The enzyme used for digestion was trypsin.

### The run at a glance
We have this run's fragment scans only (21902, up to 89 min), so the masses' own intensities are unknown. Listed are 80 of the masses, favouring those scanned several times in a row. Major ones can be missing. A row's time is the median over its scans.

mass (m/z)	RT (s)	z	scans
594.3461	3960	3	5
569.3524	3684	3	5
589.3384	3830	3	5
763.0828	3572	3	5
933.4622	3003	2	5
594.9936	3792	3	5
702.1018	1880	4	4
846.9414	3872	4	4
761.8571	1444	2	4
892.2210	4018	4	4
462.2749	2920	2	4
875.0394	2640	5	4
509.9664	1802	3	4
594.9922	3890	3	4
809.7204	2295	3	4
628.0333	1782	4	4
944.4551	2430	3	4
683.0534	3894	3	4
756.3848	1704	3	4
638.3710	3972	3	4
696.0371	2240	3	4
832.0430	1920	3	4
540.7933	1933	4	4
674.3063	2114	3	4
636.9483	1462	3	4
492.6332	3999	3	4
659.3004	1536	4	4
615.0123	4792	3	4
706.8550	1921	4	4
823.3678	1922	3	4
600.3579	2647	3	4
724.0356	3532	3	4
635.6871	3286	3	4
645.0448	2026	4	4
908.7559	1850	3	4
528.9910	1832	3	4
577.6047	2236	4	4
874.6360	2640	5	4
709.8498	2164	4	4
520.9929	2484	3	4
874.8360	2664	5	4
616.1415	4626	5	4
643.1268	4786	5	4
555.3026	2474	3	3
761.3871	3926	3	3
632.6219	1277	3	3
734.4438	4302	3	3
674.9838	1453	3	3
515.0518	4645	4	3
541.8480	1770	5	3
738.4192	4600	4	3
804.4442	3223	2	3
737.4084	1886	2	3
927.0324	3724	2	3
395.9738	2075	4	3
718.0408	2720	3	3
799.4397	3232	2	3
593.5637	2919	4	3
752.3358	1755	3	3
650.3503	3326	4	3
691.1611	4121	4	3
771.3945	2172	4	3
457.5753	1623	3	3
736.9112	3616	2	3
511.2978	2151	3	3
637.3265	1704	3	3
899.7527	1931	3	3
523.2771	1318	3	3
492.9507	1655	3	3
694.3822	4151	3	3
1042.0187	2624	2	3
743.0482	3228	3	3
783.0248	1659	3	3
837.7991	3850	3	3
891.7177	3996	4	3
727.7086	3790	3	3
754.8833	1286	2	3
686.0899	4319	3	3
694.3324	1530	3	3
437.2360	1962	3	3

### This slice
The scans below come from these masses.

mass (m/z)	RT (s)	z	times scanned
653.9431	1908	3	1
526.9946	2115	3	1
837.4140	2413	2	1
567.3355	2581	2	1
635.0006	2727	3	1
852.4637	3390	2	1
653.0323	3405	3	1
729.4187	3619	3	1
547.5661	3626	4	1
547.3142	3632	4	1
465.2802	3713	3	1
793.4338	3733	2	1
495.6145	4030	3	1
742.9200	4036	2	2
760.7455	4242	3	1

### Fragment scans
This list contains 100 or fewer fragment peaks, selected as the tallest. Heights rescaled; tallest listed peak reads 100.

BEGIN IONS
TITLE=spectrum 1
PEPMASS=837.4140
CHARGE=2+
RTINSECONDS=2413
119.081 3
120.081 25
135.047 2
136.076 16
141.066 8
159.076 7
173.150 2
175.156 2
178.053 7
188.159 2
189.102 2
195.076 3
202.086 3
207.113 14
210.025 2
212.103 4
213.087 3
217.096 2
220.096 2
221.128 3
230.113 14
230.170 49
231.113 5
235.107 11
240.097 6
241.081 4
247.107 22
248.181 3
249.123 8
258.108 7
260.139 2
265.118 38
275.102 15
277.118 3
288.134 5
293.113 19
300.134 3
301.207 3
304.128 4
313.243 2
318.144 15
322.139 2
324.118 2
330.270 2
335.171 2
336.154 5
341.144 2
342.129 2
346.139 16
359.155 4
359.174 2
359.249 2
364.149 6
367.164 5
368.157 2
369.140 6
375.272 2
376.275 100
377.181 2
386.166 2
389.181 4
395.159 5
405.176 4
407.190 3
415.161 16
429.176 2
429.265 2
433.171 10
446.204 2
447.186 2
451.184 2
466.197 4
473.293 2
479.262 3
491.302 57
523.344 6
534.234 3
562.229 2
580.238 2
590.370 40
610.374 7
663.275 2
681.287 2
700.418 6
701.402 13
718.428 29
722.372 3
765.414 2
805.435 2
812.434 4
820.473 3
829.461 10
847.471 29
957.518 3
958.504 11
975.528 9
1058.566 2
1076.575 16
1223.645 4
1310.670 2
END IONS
Assigned peaks: 376.28 (y1 +K[TMT6plex]) | 491.30 (y2 +D) | 590.37 (y3 +V) | 718.43 (y4 +Q) | 847.47 (y5 +E) | 975.53 (y6 +Q) | 1076.58 (y7 +T) | 1223.65 (y8 +F) | 1310.67 (y9 +S) | 293.11 (b2 +EY) | 364.15 (b3 +A) | 451.18 (b4 +S) | 359.25 (y1-NH3) | 473.29 (y2-H2O) | 700.42 (y4-H2O) | 701.40 (y4-NH3) | 829.46 (y5-H2O) | 957.52 (y6-H2O) | 958.50 (y6-NH3) | 479.26 (y6-H2O++) | 1058.57 (y7-H2O) | 275.10 (b2-H2O) | 346.14 (b3-H2O) | 433.17 (b4-H2O) | 580.24 (b5-H2O) | 681.29 (b6-H2O) | 265.12 (a2) | 336.15 (a3) | 141.07 (internal AS-H2O) | 159.08 (internal AS) | 207.11 (internal YA-CO) | 212.10 (internal TQ-H2O) | 221.13 (internal FT-CO) | 230.11 (internal TQ) | 231.11 (internal FT-H2O) | 235.11 (internal YA) | 240.10 (internal QE-H2O) | 249.12 (internal FT) | 258.11 (internal QE) | 304.13 (internal YAS-H2O) | 322.14 (internal YAS) | 341.14 (internal TQE-H2O) | 359.16 (internal TQE) | 368.16 (internal QEQ-H2O) | 377.18 (internal FTQ) | 386.17 (internal QEQ) | 407.19 (internal ASFT) | 120.08 (imm(F)) | 136.08 (imm(Y)) | 230.17 (tag ion)
Proposed peptide: EYASFTQEQVDK[TMT6plex]
Probability correct: 0.99

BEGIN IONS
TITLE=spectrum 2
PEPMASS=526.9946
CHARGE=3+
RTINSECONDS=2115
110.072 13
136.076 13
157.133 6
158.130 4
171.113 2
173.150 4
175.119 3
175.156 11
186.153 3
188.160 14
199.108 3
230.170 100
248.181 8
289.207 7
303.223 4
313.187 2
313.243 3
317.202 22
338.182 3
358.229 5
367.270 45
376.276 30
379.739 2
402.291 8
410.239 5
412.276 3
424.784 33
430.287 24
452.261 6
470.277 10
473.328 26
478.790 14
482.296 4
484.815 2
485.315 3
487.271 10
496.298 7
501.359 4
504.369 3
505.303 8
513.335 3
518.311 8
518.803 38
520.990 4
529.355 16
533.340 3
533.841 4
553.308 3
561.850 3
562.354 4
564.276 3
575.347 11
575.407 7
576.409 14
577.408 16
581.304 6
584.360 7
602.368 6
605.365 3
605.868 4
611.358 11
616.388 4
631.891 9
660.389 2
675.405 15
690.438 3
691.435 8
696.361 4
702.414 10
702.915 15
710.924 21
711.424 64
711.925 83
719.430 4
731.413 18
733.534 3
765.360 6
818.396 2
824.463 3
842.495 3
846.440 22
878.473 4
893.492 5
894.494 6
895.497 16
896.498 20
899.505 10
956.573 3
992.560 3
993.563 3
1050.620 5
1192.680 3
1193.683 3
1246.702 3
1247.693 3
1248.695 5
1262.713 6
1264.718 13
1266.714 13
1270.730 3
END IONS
Assigned peaks: 376.28 (y1 +K[TMT6plex]) | 733.53 (y2 +K[TMT6plex]) | 367.27 (y2++) | 424.78 (y3++ +D) | 482.30 (y4++ +D) | 1050.62 (y5 +S) | 575.35 (y6++ +V) | 631.89 (y7++ +L) | 317.20 (b1 +[TMT6plex]-S) | 430.29 (b2 +L) | 529.36 (b3 +V) | 616.39 (b4 +S) | 731.41 (b5 +D) | 846.44 (b6 +D) | 412.28 (b2-H2O) | 289.21 (a1) | 402.29 (a2) | 501.36 (a3) | 520.99 (prec-H2O+++) | 230.17 (tag ion)
Proposed peptide: [TMT6plex]-SLVSDDK[TMT6plex]K[TMT6plex]
Probability correct: 0.99

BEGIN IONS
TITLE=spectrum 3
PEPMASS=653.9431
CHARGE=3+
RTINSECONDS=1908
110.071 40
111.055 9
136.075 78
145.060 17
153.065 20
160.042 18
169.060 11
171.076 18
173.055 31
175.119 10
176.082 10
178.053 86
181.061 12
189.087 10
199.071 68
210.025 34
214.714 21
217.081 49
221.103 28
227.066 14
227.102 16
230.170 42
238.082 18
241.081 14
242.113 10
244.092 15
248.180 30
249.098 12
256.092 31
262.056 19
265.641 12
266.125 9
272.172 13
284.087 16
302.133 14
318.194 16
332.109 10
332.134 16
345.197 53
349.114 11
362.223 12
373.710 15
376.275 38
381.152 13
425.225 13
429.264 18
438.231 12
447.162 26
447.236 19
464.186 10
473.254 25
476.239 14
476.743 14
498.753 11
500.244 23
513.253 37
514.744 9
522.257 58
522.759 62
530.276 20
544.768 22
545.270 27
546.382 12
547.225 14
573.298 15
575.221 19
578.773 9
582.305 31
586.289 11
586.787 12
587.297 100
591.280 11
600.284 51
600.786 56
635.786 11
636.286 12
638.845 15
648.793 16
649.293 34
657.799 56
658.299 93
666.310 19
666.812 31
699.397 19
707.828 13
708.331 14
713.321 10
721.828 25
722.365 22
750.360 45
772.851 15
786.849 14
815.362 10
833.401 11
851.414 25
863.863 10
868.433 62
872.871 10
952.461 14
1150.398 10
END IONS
Assigned peaks: nothing assigned
Proposed peptide: not identified

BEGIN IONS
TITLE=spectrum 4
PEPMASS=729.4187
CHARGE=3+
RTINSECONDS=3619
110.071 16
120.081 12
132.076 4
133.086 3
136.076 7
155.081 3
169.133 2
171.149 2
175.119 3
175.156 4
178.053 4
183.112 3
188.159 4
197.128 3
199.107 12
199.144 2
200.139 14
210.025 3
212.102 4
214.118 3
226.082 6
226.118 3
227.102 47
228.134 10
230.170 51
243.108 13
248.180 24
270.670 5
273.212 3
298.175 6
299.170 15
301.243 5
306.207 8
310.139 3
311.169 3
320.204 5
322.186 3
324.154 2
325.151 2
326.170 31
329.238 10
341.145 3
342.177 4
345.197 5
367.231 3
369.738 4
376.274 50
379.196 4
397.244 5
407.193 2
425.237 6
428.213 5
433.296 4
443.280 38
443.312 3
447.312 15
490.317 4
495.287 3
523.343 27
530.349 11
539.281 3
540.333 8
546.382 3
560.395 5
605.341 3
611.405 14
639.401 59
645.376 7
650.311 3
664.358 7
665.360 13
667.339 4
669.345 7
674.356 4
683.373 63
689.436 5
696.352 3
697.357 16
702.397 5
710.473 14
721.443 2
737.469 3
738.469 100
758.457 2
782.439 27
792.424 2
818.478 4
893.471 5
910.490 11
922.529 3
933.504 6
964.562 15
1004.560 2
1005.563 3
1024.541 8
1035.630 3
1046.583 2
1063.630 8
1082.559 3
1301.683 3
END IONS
Assigned peaks: 376.27 (y1 +K[TMT6plex]) | 523.34 (y2 +F) | 683.37 (y3 +C[Carbamidomethyl]) | 782.44 (y4 +V) | 910.49 (y5 +Q) | 1024.54 (y6 +N) | 329.24 (b1 +[TMT6plex]-V) | 443.28 (b2 +N) | 540.33 (b3 +P) | 639.40 (b4 +V) | 738.47 (b5 +V) | 964.56 (b7 +PE) | 1063.63 (b8 +V) | 665.36 (y3-H2O) | 893.47 (y5-NH3) | 721.44 (b5-NH3) | 301.24 (a1) | 611.41 (a4) | 710.47 (a5) | 1035.63 (a8) | 169.13 (internal PV-CO) | 171.15 (internal VV-CO) | 197.13 (internal PV) | 199.11 (internal PE-CO) | 199.14 (internal VV) | 200.14 (internal QV-CO) | 212.10 (internal NP) | 214.12 (internal VN) | 227.10 (internal PE) | 228.13 (internal QV) | 243.11 (internal NQ) | 311.17 (internal NPV) | 326.17 (internal VPE) | 342.18 (internal VNQ) | 425.24 (internal VVPE) | 539.28 (internal PEVVN) | 667.34 (internal PEVVNQ) | 120.08 (imm(F)) | 230.17 (tag ion)
Proposed peptide: [TMT6plex]-VNPVVPEVVNQVC[Carbamidomethyl]FK[TMT6plex]
Probability correct: 0.99

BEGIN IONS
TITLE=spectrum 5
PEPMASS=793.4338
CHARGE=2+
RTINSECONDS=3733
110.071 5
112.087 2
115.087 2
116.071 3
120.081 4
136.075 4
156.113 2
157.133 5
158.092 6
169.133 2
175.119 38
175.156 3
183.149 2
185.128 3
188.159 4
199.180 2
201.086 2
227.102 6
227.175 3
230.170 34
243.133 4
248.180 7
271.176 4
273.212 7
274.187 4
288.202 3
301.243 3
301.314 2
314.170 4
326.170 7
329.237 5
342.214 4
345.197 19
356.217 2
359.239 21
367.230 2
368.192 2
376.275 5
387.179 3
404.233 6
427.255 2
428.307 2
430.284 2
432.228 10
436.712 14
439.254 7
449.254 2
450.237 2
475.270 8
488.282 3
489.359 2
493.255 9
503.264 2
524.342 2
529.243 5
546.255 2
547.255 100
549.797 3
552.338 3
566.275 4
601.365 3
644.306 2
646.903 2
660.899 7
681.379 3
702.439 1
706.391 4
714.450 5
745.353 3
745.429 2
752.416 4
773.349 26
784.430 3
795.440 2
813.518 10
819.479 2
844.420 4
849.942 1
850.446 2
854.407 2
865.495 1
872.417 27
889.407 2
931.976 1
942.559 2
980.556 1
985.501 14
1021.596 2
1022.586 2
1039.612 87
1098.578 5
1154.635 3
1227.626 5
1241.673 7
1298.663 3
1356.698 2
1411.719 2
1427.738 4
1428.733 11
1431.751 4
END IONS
Assigned peaks: 175.12 (y1 +R) | 288.20 (y2 +I) | 359.24 (y3 +A) | 488.28 (y4 +E) | 601.37 (y5 +L) | 714.45 (y6 +L) | 813.52 (y7 +V) | 942.56 (y8 +E) | 1039.61 (y9 +P) | 1154.64 (y10 +D) | 1241.67 (y11 +S) | 345.20 (b1 +[TMT6plex]-D) | 432.23 (b2 +S) | 547.26 (b3 +D) | 644.31 (b4 +P) | 773.35 (b5 +E) | 872.42 (b6 +V) | 985.50 (b7 +L) | 1098.58 (b8 +L) | 1227.63 (b9 +E) | 1298.66 (b10 +A) | 158.09 (y1-NH3) | 271.18 (y2-NH3) | 342.21 (y3-NH3) | 1021.60 (y9-H2O) | 1022.59 (y9-NH3) | 529.24 (b3-H2O) | 854.41 (b6-H2O) | 404.23 (a2) | 745.35 (a5) | 844.42 (a6) | 784.43 (prec-H2O++) | 157.13 (internal AI-CO) | 185.13 (internal AI) | 199.18 (internal LL-CO) | 201.09 (internal EA) | 227.10 (internal PE) | 227.18 (internal LL) | 243.13 (internal LE) | 314.17 (internal LEA) | 326.17 (internal PEV) | 356.22 (internal LLE) | 427.26 (internal LLEA) | 439.25 (internal PEVL) | 552.34 (internal PEVLL) | 681.38 (internal PEVLLE) | 112.09 (imm(R-NH3)) | 230.17 (tag ion)
Proposed peptide: [TMT6plex]-DSDPEVLLEAIR
Probability correct: 0.99

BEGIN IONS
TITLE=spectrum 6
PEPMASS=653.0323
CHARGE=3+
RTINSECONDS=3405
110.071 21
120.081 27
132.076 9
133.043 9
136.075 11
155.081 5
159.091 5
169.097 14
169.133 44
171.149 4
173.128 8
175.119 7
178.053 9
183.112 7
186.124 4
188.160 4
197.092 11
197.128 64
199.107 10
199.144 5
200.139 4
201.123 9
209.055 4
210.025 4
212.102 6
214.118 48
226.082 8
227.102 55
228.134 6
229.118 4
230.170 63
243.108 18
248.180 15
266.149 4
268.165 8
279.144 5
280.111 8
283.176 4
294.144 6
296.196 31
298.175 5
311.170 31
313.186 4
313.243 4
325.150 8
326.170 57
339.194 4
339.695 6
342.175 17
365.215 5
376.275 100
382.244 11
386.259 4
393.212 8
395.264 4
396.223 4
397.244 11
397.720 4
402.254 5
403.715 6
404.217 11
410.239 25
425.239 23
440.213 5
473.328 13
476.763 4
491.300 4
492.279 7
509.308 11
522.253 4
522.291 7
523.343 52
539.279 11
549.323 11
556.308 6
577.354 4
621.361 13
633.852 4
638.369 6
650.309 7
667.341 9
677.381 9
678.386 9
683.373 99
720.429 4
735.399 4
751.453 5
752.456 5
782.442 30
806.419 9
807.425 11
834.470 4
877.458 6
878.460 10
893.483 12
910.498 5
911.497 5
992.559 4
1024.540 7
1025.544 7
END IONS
Against scan 4, this peptide measures about 229.16 Da lighter. Recurring here: scan 4's y1, y2, y3, y4, y5 and y6. Moved by the same mass: that scan's b2 to 214.12, b3 to 311.17, b4 to 410.24, b5 to 509.31, b7 to 735.40.
Assigned peaks: 376.28 (y1 +K[TMT6plex]) | 523.34 (y2 +F) | 683.37 (y3 +C[Carbamidomethyl]) | 782.44 (y4 +V) | 910.50 (y5 +Q) | 1024.54 (y6 +N) | 214.12 (b2 +VN) | 311.17 (b3 +P) | 410.24 (b4 +V) | 509.31 (b5 +V) | 735.40 (b7 +PE) | 834.47 (b8 +V) | 197.09 (b2-NH3) | 294.14 (b3-NH3) | 393.21 (b4-NH3) | 491.30 (b5-H2O) | 492.28 (b5-NH3) | 186.12 (a2) | 283.18 (a3) | 382.24 (a4) | 296.20 (internal PVV) | 313.19 (internal VVN) | 326.17 (internal VPE) | 342.18 (internal VNQ) | 425.24 (internal VVPE) | 522.29 (internal PVVPE) | 539.28 (internal PEVVN) | 621.36 (internal PVVPEV) | 667.34 (internal PEVVNQ) | 120.08 (imm(F)) | 133.04 (imm(C(cam))) | 230.17 (tag ion) | 911.50 (y5 13C) | 1025.54 (y6 13C)
Proposed peptide: VNPVVPEVVNQVC[Carbamidomethyl]FK[TMT6plex]
Probability correct: 0.99

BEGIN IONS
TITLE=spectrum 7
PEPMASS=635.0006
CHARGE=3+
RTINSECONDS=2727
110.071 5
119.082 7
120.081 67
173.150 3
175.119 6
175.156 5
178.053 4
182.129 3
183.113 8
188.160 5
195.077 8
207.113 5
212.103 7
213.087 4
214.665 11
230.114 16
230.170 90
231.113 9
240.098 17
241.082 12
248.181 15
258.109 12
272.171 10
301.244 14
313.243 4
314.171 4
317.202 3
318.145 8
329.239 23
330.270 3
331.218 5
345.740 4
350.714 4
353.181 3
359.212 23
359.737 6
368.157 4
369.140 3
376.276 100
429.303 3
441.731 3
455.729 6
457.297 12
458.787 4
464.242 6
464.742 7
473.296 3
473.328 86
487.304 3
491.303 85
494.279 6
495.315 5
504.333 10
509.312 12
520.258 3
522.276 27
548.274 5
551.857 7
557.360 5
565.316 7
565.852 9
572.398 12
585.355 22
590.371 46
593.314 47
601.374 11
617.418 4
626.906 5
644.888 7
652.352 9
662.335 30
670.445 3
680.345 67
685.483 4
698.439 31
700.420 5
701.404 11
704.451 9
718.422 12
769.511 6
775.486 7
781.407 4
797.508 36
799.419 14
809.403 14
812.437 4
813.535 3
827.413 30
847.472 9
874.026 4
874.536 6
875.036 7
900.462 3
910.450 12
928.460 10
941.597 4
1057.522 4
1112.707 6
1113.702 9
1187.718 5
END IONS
Compared with scan 1, this peptide measures about 229.17 Da heavier. The peaks in common include scan 1's y1, y2, y3, y4 and y5. Shifted by that mass: that scan's b2 to 522.28, b3 to 593.31, b4 to 680.35.
Assigned peaks: 376.28 (y1 +K[TMT6plex]) | 491.30 (y2 +D) | 590.37 (y3 +V) | 718.42 (y4 +Q) | 847.47 (y5 +E) | 359.21 (b1 +[TMT6plex]-E) | 522.28 (b2 +Y) | 593.31 (b3 +A) | 680.35 (b4 +S) | 827.41 (b5 +F) | 928.46 (b6 +T) | 473.30 (y2-H2O) | 700.42 (y4-H2O) | 701.40 (y4-NH3) | 350.71 (y4-H2O++) | 662.34 (b4-H2O) | 809.40 (b5-H2O) | 910.45 (b6-H2O) | 331.22 (a1) | 494.28 (a2) | 565.32 (a3) | 652.35 (a4) | 799.42 (a5) | 900.46 (a6) | 212.10 (internal TQ-H2O) | 230.11 (internal TQ) | 240.10 (internal QE-H2O) | 258.11 (internal QE) | 120.08 (imm(F)) | 230.17 (tag ion)
Proposed peptide: [TMT6plex]-EYASFTQEQVDK[TMT6plex]
Probability correct: 0.99
Probable second peptide in the scan: [TMT6plex]-VQQLVPK[TMT6plex] [z=2] - 457.30 (b2) | 473.33 (y2) | 572.40 (y3) | 585.36 (b3) | 685.48 (y4) | 698.44 (b4) | 797.51 (b5) | 813.54 (y5) | 941.60 (y6)

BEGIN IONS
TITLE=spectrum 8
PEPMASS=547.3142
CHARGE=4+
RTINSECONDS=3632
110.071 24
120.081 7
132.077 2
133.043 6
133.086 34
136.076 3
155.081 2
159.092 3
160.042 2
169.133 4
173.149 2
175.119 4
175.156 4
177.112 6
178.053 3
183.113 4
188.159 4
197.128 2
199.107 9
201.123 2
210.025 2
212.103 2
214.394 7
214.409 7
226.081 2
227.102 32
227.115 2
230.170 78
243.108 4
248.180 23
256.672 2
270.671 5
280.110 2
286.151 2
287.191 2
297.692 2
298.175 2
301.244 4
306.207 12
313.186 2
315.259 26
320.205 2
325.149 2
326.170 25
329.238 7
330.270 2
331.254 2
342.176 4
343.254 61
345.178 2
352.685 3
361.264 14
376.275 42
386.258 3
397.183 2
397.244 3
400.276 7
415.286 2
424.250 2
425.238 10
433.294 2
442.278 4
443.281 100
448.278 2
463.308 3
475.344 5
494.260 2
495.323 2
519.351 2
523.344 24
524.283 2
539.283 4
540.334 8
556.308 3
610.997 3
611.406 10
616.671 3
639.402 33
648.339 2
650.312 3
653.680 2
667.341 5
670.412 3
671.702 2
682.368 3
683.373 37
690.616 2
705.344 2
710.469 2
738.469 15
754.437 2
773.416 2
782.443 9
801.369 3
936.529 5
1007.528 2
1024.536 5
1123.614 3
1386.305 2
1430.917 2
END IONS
Same neutral mass as scan 4, at another charge and at about the same time. The peaks in common include that scan's b3, b4, b5, y1, y2, y3, y4 and y6.
Assigned peaks: 376.28 (y1 +K[TMT6plex]) | 523.34 (y2 +F) | 683.37 (y3 +C[Carbamidomethyl]) | 782.44 (y4 +V) | 1024.54 (y6 +NQ) | 1123.61 (y7 +V) | 329.24 (b1 +[TMT6plex]-V) | 443.28 (b2 +N) | 540.33 (b3 +P) | 639.40 (b4 +V) | 738.47 (b5 +V) | 301.24 (a1) | 415.29 (a2) | 611.41 (a4) | 313.19 (internal VVN) | 326.17 (internal VPE) | 342.18 (internal VNQ) | 425.24 (internal VVPE) | 539.28 (internal PEVVN) | 667.34 (internal PEVVNQ) | 120.08 (imm(F)) | 133.04 (imm(C(cam))) | 230.17 (tag ion)
Proposed peptide: [TMT6plex]-VNPVVPEVVNQVC[Carbamidomethyl]FK[TMT6plex]
Probability correct: 0.99

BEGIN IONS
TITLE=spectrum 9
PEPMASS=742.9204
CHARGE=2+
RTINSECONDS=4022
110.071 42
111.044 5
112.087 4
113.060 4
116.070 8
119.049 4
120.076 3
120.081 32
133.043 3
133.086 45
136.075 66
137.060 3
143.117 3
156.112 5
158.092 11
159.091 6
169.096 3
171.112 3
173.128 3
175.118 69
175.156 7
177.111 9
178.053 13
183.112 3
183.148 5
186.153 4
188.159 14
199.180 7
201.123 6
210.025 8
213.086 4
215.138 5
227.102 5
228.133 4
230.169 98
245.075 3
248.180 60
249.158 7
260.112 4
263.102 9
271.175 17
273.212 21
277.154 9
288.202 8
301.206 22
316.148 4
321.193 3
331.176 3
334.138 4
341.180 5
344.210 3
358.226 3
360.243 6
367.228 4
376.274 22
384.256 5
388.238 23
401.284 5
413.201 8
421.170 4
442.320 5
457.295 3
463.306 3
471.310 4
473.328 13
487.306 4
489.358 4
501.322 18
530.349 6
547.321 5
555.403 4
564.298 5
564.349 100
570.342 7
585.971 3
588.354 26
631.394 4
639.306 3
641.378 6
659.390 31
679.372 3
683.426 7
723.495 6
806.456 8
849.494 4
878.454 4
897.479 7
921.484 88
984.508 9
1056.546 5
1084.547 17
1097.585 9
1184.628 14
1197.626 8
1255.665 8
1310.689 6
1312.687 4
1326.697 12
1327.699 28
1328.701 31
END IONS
Assigned peaks: 175.12 (y1 +R) | 288.20 (y2 +I) | 401.28 (y3 +L) | 564.35 (y4 +Y) | 679.37 (y5 +D) | 897.48 (y7 +AF) | 984.51 (y8 +S) | 1097.59 (y9 +L) | 1184.63 (y10 +S) | 301.21 (b1 +[TMT6plex]-A) | 388.24 (b2 +S) | 501.32 (b3 +L) | 588.35 (b4 +S) | 659.39 (b5 +A) | 806.46 (b6 +F) | 921.48 (b7 +D) | 1084.55 (b8 +Y) | 1197.63 (b9 +L) | 158.09 (y1-NH3) | 271.18 (y2-NH3) | 384.26 (y3-NH3) | 547.32 (y4-NH3) | 570.34 (b4-H2O) | 641.38 (b5-H2O) | 273.21 (a1) | 360.24 (a2) | 473.33 (a3) | 631.39 (a5) | 1056.55 (a8) | 173.13 (internal SL-CO) | 183.11 (internal SL-H2O) | 201.12 (internal SL) | 249.16 (internal YL-CO) | 263.10 (internal FD) | 277.15 (internal YL) | 334.14 (internal AFD) | 421.17 (internal SAFD) | 112.09 (imm(R-NH3)) | 120.08 (imm(F)) | 136.08 (imm(Y)) | 230.17 (tag ion)
Proposed peptide: [TMT6plex]-ASLSAFDYLIR
Probability correct: 0.99

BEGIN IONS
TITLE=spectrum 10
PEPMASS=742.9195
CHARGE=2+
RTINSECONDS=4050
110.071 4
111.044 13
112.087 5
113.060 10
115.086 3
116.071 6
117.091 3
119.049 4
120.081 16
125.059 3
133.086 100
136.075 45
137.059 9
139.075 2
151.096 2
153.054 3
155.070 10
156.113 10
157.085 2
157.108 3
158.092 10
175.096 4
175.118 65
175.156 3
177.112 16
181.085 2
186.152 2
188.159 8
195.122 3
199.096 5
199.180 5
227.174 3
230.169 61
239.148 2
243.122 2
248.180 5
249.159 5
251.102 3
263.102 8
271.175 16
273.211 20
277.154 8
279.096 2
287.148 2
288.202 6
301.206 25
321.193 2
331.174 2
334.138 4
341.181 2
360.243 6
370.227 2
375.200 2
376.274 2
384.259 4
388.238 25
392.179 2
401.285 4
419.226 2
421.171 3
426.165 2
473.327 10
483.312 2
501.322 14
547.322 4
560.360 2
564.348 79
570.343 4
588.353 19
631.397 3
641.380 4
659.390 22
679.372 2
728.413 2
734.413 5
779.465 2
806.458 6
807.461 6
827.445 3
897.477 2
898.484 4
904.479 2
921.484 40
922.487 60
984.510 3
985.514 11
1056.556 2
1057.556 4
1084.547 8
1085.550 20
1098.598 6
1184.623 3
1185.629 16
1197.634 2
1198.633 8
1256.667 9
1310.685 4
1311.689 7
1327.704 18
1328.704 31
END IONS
Same precursor as scan 9 and at about the same time. Shared peaks include scan 9's y1, y2, y3, y4, y5, y7, y8 and y10.
Assigned peaks: 175.12 (y1 +R) | 288.20 (y2 +I) | 401.29 (y3 +L) | 564.35 (y4 +Y) | 679.37 (y5 +D) | 897.48 (y7 +AF) | 984.51 (y8 +S) | 1184.62 (y10 +SL) | 301.21 (b1 +[TMT6plex]-A) | 388.24 (b2 +S) | 501.32 (b3 +L) | 588.35 (b4 +S) | 659.39 (b5 +A) | 806.46 (b6 +F) | 921.48 (b7 +D) | 1084.55 (b8 +Y) | 1197.63 (b9 +L) | 157.11 (y1-H2O) | 158.09 (y1-NH3) | 271.18 (y2-NH3) | 384.26 (y3-NH3) | 547.32 (y4-NH3) | 370.23 (b2-H2O) | 483.31 (b3-H2O) | 570.34 (b4-H2O) | 641.38 (b5-H2O) | 273.21 (a1) | 360.24 (a2) | 473.33 (a3) | 560.36 (a4) | 631.40 (a5) | 1056.56 (a8) | 199.18 (internal LI-CO) | 227.17 (internal LI) | 249.16 (internal YL-CO) | 251.10 (internal DY-CO) | 263.10 (internal FD) | 277.15 (internal YL) | 279.10 (internal DY) | 334.14 (internal AFD) | 392.18 (internal DYL) | 419.23 (internal LSAF) | 421.17 (internal SAFD) | 426.17 (internal FDY) | 112.09 (imm(R-NH3)) | 120.08 (imm(F)) | 136.08 (imm(Y)) | 230.17 (tag ion) | 807.46 (b6 13C)
Proposed peptide: [TMT6plex]-ASLSAFDYLIR
Probability correct: 0.99

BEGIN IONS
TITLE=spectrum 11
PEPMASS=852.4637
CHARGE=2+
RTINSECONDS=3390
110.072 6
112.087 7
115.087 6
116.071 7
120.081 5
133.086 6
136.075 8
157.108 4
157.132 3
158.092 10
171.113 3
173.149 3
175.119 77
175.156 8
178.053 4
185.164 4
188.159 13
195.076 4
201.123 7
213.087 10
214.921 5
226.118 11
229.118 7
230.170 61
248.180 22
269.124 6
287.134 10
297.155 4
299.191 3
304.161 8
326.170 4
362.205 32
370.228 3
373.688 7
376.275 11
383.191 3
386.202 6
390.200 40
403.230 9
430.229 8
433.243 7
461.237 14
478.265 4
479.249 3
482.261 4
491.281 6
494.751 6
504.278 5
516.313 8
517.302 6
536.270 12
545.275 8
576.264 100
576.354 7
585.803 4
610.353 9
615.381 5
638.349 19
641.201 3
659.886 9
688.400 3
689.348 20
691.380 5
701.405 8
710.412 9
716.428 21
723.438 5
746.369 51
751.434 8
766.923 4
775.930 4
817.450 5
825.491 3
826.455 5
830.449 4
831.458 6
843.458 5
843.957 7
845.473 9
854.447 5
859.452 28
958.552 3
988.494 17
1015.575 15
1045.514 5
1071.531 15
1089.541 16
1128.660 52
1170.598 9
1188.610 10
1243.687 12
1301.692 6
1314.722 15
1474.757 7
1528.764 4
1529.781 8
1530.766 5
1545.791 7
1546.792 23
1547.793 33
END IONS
Assigned peaks: 175.12 (y1 +R) | 304.16 (y2 +E) | 403.23 (y3 +V) | 516.31 (y4 +I) | 615.38 (y5 +V) | 716.43 (y6 +T) | 845.47 (y7 +E) | 958.55 (y8 +L) | 1015.58 (y9 +G) | 1128.66 (y10 +L) | 1243.69 (y11 +D) | 1314.72 (y12 +A) | 390.20 (b1 +[TMT6plex]-C[Carbamidomethyl]) | 461.24 (b2 +A) | 576.26 (b3 +D) | 689.35 (b4 +L) | 746.37 (b5 +G) | 859.45 (b6 +L) | 988.49 (b7 +E) | 1089.54 (b8 +T) | 1188.61 (b9 +V) | 1301.69 (b10 +I) | 157.11 (y1-H2O) | 158.09 (y1-NH3) | 287.13 (y2-NH3) | 386.20 (y3-NH3) | 1071.53 (b8-H2O) | 1170.60 (b9-H2O) | 362.21 (a1) | 433.24 (a2) | 831.46 (a6) | 843.46 (prec-H2O++) | 171.11 (internal LG) | 201.12 (internal TV) | 229.12 (internal DL) | 112.09 (imm(R-NH3)) | 230.17 (tag ion) | 843.96 (prec-H2O++ 13C)
Proposed peptide: [TMT6plex]-C[Carbamidomethyl]ADLGLETVIVER
Probability correct: 0.99

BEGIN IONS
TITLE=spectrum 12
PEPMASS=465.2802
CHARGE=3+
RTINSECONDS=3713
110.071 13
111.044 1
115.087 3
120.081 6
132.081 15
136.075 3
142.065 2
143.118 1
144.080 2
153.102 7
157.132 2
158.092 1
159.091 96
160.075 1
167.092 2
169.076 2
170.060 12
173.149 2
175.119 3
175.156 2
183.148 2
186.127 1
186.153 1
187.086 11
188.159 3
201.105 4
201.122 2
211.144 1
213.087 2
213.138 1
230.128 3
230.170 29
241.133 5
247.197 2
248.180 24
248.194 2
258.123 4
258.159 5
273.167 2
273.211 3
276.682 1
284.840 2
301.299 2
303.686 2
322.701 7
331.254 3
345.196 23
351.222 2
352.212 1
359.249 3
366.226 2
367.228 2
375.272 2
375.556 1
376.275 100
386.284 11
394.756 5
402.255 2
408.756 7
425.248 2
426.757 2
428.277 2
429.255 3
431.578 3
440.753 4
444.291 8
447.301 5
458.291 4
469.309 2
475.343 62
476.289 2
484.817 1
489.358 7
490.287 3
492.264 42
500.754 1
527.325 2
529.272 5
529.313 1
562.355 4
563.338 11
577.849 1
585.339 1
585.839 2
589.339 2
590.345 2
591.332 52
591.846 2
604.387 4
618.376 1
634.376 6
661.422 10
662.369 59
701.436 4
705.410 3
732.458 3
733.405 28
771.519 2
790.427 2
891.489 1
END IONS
Assigned peaks: 376.28 (y1 +K[TMT6plex]) | 475.34 (y2 +V) | 661.42 (y3 +W) | 732.46 (y4 +A) | 402.26 (y5++ +A) | 345.20 (b1 +[TMT6plex]-D) | 492.26 (b2 +F) | 591.33 (b3 +V) | 662.37 (b4 +A) | 733.41 (b5 +A) | 359.25 (y1-NH3) | 322.70 (y3-NH3++) | 563.34 (a3) | 634.38 (a4) | 705.41 (a5) | 230.13 (internal AW-CO) | 258.12 (internal AW) | 120.08 (imm(F)) | 159.09 (imm(W)) | 230.17 (tag ion)
Proposed peptide: [TMT6plex]-DFVAAWVK[TMT6plex]
Probability correct: 0.99

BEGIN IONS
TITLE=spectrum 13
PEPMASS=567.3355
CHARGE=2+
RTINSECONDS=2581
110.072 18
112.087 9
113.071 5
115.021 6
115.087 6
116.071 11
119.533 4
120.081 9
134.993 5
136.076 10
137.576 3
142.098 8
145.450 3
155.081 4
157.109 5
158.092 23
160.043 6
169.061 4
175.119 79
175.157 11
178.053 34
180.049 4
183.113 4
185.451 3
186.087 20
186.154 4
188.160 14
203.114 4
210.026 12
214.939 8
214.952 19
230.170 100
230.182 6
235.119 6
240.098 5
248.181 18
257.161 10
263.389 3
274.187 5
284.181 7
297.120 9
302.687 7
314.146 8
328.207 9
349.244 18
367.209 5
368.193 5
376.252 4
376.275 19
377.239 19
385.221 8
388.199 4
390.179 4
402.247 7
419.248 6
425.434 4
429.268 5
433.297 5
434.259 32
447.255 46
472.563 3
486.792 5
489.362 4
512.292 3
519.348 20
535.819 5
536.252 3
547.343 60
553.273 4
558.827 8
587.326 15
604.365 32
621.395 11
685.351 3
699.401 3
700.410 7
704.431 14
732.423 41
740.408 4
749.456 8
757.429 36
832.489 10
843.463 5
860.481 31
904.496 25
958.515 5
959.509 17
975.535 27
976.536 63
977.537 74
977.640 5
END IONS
Assigned peaks: 175.12 (y1 +R) | 274.19 (y2 +V) | 402.25 (y3 +Q) | 587.33 (y5 +GQ) | 700.41 (y6 +I) | 757.43 (y7 +G) | 377.24 (b1 +[TMT6plex]-F) | 434.26 (b2 +G) | 547.34 (b3 +I) | 604.37 (b4 +G) | 732.42 (b5 +Q) | 860.48 (b6 +Q) | 157.11 (y1-H2O) | 158.09 (y1-NH3) | 257.16 (y2-NH3) | 385.22 (y3-NH3) | 512.29 (y4-H2O) | 740.41 (y7-NH3) | 843.46 (b6-NH3) | 349.24 (a1) | 519.35 (a3) | 704.43 (a5) | 832.49 (a6) | 314.15 (internal GQQ) | 112.09 (imm(R-NH3)) | 120.08 (imm(F)) | 230.17 (tag ion)
Proposed peptide: [TMT6plex]-FGIGQQVR
Probability correct: 0.99

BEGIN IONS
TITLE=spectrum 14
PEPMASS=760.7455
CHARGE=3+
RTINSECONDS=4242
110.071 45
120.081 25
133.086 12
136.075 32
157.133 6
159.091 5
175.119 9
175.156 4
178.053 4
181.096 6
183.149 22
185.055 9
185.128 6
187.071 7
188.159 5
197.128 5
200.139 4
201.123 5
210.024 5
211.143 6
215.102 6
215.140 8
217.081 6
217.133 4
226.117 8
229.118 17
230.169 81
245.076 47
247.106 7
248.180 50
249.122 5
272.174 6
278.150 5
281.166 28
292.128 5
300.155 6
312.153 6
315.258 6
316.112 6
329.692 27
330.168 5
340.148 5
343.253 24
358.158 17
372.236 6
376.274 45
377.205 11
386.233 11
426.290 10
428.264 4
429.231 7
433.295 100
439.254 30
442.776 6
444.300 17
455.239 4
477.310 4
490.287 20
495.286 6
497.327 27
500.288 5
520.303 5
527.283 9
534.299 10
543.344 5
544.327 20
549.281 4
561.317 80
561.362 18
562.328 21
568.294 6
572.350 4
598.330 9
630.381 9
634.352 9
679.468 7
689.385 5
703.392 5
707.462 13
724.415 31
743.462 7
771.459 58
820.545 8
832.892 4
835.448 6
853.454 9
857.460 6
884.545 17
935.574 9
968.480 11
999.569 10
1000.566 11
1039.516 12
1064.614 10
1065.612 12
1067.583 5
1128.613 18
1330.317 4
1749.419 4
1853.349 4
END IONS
Assigned peaks: 376.27 (y1 +K[TMT6plex]) | 433.30 (y2 +G) | 724.42 (y4 +YQ) | 853.45 (y5 +E) | 968.48 (y6 +D) | 1039.52 (y7 +A) | 377.21 (b1 +[TMT6plex]-M[Oxidation]) | 490.29 (b2 +I) | 561.32 (b3 +A) | 771.46 (b5 +PI) | 884.55 (b6 +L) | 999.57 (b7 +D) | 1128.61 (b8 +E) | 543.34 (y3-H2O) | 544.33 (y3-NH3) | 835.45 (y5-H2O) | 568.29 (y8-NH3++) | 426.29 (b2-CH4SO) | 497.33 (b3-CH4SO) | 707.46 (b5-CH4SO) | 820.55 (b6-CH4SO) | 935.57 (b7-CH4SO) | 1064.61 (b8-CH4SO) | 743.46 (a5) | 300.16 (internal IAD) | 316.11 (internal ADE) | 340.15 (internal LDE-H2O) | 358.16 (internal LDE) | 439.25 (internal PILD) | 136.08 (imm(Y)) | 230.17 (tag ion) | 1000.57 (b7 13C) | 1065.61 (b8-CH4SO 13C)
Proposed peptide: [TMT6plex]-M[Oxidation]IAPILDEIADEYQGK[TMT6plex]
Probability correct: 0.99

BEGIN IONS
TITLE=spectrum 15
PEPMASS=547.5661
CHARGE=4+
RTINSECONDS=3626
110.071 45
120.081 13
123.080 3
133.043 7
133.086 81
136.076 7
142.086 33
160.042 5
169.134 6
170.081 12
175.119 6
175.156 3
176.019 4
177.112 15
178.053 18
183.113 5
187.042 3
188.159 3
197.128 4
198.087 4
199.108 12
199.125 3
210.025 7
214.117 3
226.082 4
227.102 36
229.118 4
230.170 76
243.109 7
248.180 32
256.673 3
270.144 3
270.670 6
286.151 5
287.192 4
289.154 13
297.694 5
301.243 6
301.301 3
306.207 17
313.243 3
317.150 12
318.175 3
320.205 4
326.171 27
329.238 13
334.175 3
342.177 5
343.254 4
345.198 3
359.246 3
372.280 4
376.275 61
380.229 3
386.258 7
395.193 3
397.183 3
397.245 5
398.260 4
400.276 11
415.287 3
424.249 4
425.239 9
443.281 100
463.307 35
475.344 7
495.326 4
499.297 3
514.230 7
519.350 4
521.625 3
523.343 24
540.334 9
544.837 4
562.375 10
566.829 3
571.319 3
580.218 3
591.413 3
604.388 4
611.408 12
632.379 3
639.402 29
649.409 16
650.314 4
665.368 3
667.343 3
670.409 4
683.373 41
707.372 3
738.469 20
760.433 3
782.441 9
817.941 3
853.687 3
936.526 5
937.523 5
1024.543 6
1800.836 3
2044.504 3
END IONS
Assigned peaks: 376.28 (y1 +K[TMT6plex]) | 523.34 (y2 +F) | 683.37 (y3 +C[Carbamidomethyl]) | 782.44 (y4 +V) | 1024.54 (y6 +NQ) | 329.24 (b1 +[TMT6plex]-V) | 443.28 (b2 +N) | 540.33 (b3 +P) | 639.40 (b4 +V) | 738.47 (b5 +V) | 359.25 (y1-NH3) | 301.24 (a1) | 415.29 (a2) | 611.41 (a4) | 326.17 (internal VPE) | 342.18 (internal VNQ) | 425.24 (internal VVPE) | 667.34 (internal PEVVNQ) | 120.08 (imm(F)) | 133.04 (imm(C(cam))) | 230.17 (tag ion)
Proposed peptide: [TMT6plex]-VNPVVPEVVNQVC[Carbamidomethyl]FK[TMT6plex] selected as M+1
Probability correct: 0.99

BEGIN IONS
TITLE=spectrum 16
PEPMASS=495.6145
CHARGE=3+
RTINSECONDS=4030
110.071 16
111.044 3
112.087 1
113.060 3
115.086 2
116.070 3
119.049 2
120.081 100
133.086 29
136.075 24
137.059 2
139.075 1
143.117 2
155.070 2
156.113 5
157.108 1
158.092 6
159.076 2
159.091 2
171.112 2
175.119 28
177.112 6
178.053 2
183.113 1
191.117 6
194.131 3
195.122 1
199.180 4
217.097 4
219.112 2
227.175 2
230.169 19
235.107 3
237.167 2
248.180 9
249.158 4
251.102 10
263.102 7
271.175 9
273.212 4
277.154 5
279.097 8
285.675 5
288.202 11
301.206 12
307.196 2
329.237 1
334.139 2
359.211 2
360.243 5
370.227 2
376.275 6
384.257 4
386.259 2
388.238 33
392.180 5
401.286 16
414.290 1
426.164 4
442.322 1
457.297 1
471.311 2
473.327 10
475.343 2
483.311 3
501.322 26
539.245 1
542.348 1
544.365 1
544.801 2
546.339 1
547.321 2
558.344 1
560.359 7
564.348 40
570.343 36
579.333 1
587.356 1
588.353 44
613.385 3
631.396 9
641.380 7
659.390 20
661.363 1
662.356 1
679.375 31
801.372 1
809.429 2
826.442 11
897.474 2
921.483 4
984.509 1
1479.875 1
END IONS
Same neutral mass as scan 10, in a different charge state and at about the same time. Recurring here: that scan's b7, y1, y2, y3, y4, y5, y7 and y8.
Assigned peaks: 175.12 (y1 +R) | 288.20 (y2 +I) | 401.29 (y3 +L) | 564.35 (y4 +Y) | 679.38 (y5 +D) | 826.44 (y6 +F) | 897.47 (y7 +A) | 984.51 (y8 +S) | 301.21 (b1 +[TMT6plex]-A) | 388.24 (b2 +S) | 501.32 (b3 +L) | 588.35 (b4 +S) | 659.39 (b5 +A) | 921.48 (b7 +FD) | 157.11 (y1-H2O) | 158.09 (y1-NH3) | 271.18 (y2-NH3) | 384.26 (y3-NH3) | 546.34 (y4-H2O) | 547.32 (y4-NH3) | 661.36 (y5-H2O) | 370.23 (b2-H2O) | 483.31 (b3-H2O) | 570.34 (b4-H2O) | 641.38 (b5-H2O) | 273.21 (a1) | 360.24 (a2) | 473.33 (a3) | 560.36 (a4) | 631.40 (a5) | 159.08 (internal SA) | 191.12 (internal AF-CO) | 199.18 (internal LI-CO) | 219.11 (internal AF) | 227.18 (internal LI) | 235.11 (internal FD-CO) | 249.16 (internal YL-CO) | 251.10 (internal DY-CO) | 263.10 (internal FD) | 277.15 (internal YL) | 279.10 (internal DY) | 334.14 (internal AFD) | 392.18 (internal DYL) | 426.16 (internal FDY) | 539.25 (internal FDYL) | 112.09 (imm(R-NH3)) | 120.08 (imm(F)) | 136.08 (imm(Y)) | 230.17 (tag ion)
Proposed peptide: [TMT6plex]-ASLSAFDYLIR
Probability correct: 0.99

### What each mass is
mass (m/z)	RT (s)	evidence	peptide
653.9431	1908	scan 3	unknown
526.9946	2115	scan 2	[TMT6plex]-SLVSDDK[TMT6plex]K[TMT6plex]
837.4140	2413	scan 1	EYASFTQEQVDK[TMT6plex]
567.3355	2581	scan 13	[TMT6plex]-FGIGQQVR
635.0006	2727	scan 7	[TMT6plex]-EYASFTQEQVDK[TMT6plex]
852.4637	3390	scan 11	[TMT6plex]-C[Carbamidomethyl]ADLGLETVIVER
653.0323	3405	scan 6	VNPVVPEVVNQVC[Carbamidomethyl]FK[TMT6plex]
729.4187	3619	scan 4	[TMT6plex]-VNPVVPEVVNQVC[Carbamidomethyl]FK[TMT6plex]
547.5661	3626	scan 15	[TMT6plex]-VNPVVPEVVNQVC[Carbamidomethyl]FK[TMT6plex] selected as M+1
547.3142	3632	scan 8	[TMT6plex]-VNPVVPEVVNQVC[Carbamidomethyl]FK[TMT6plex]
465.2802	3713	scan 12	[TMT6plex]-DFVAAWVK[TMT6plex]
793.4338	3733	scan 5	[TMT6plex]-DSDPEVLLEAIR
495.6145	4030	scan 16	[TMT6plex]-ASLSAFDYLIR
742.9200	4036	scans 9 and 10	[TMT6plex]-ASLSAFDYLIR
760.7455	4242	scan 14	[TMT6plex]-M[Oxidation]IAPILDEIADEYQGK[TMT6plex]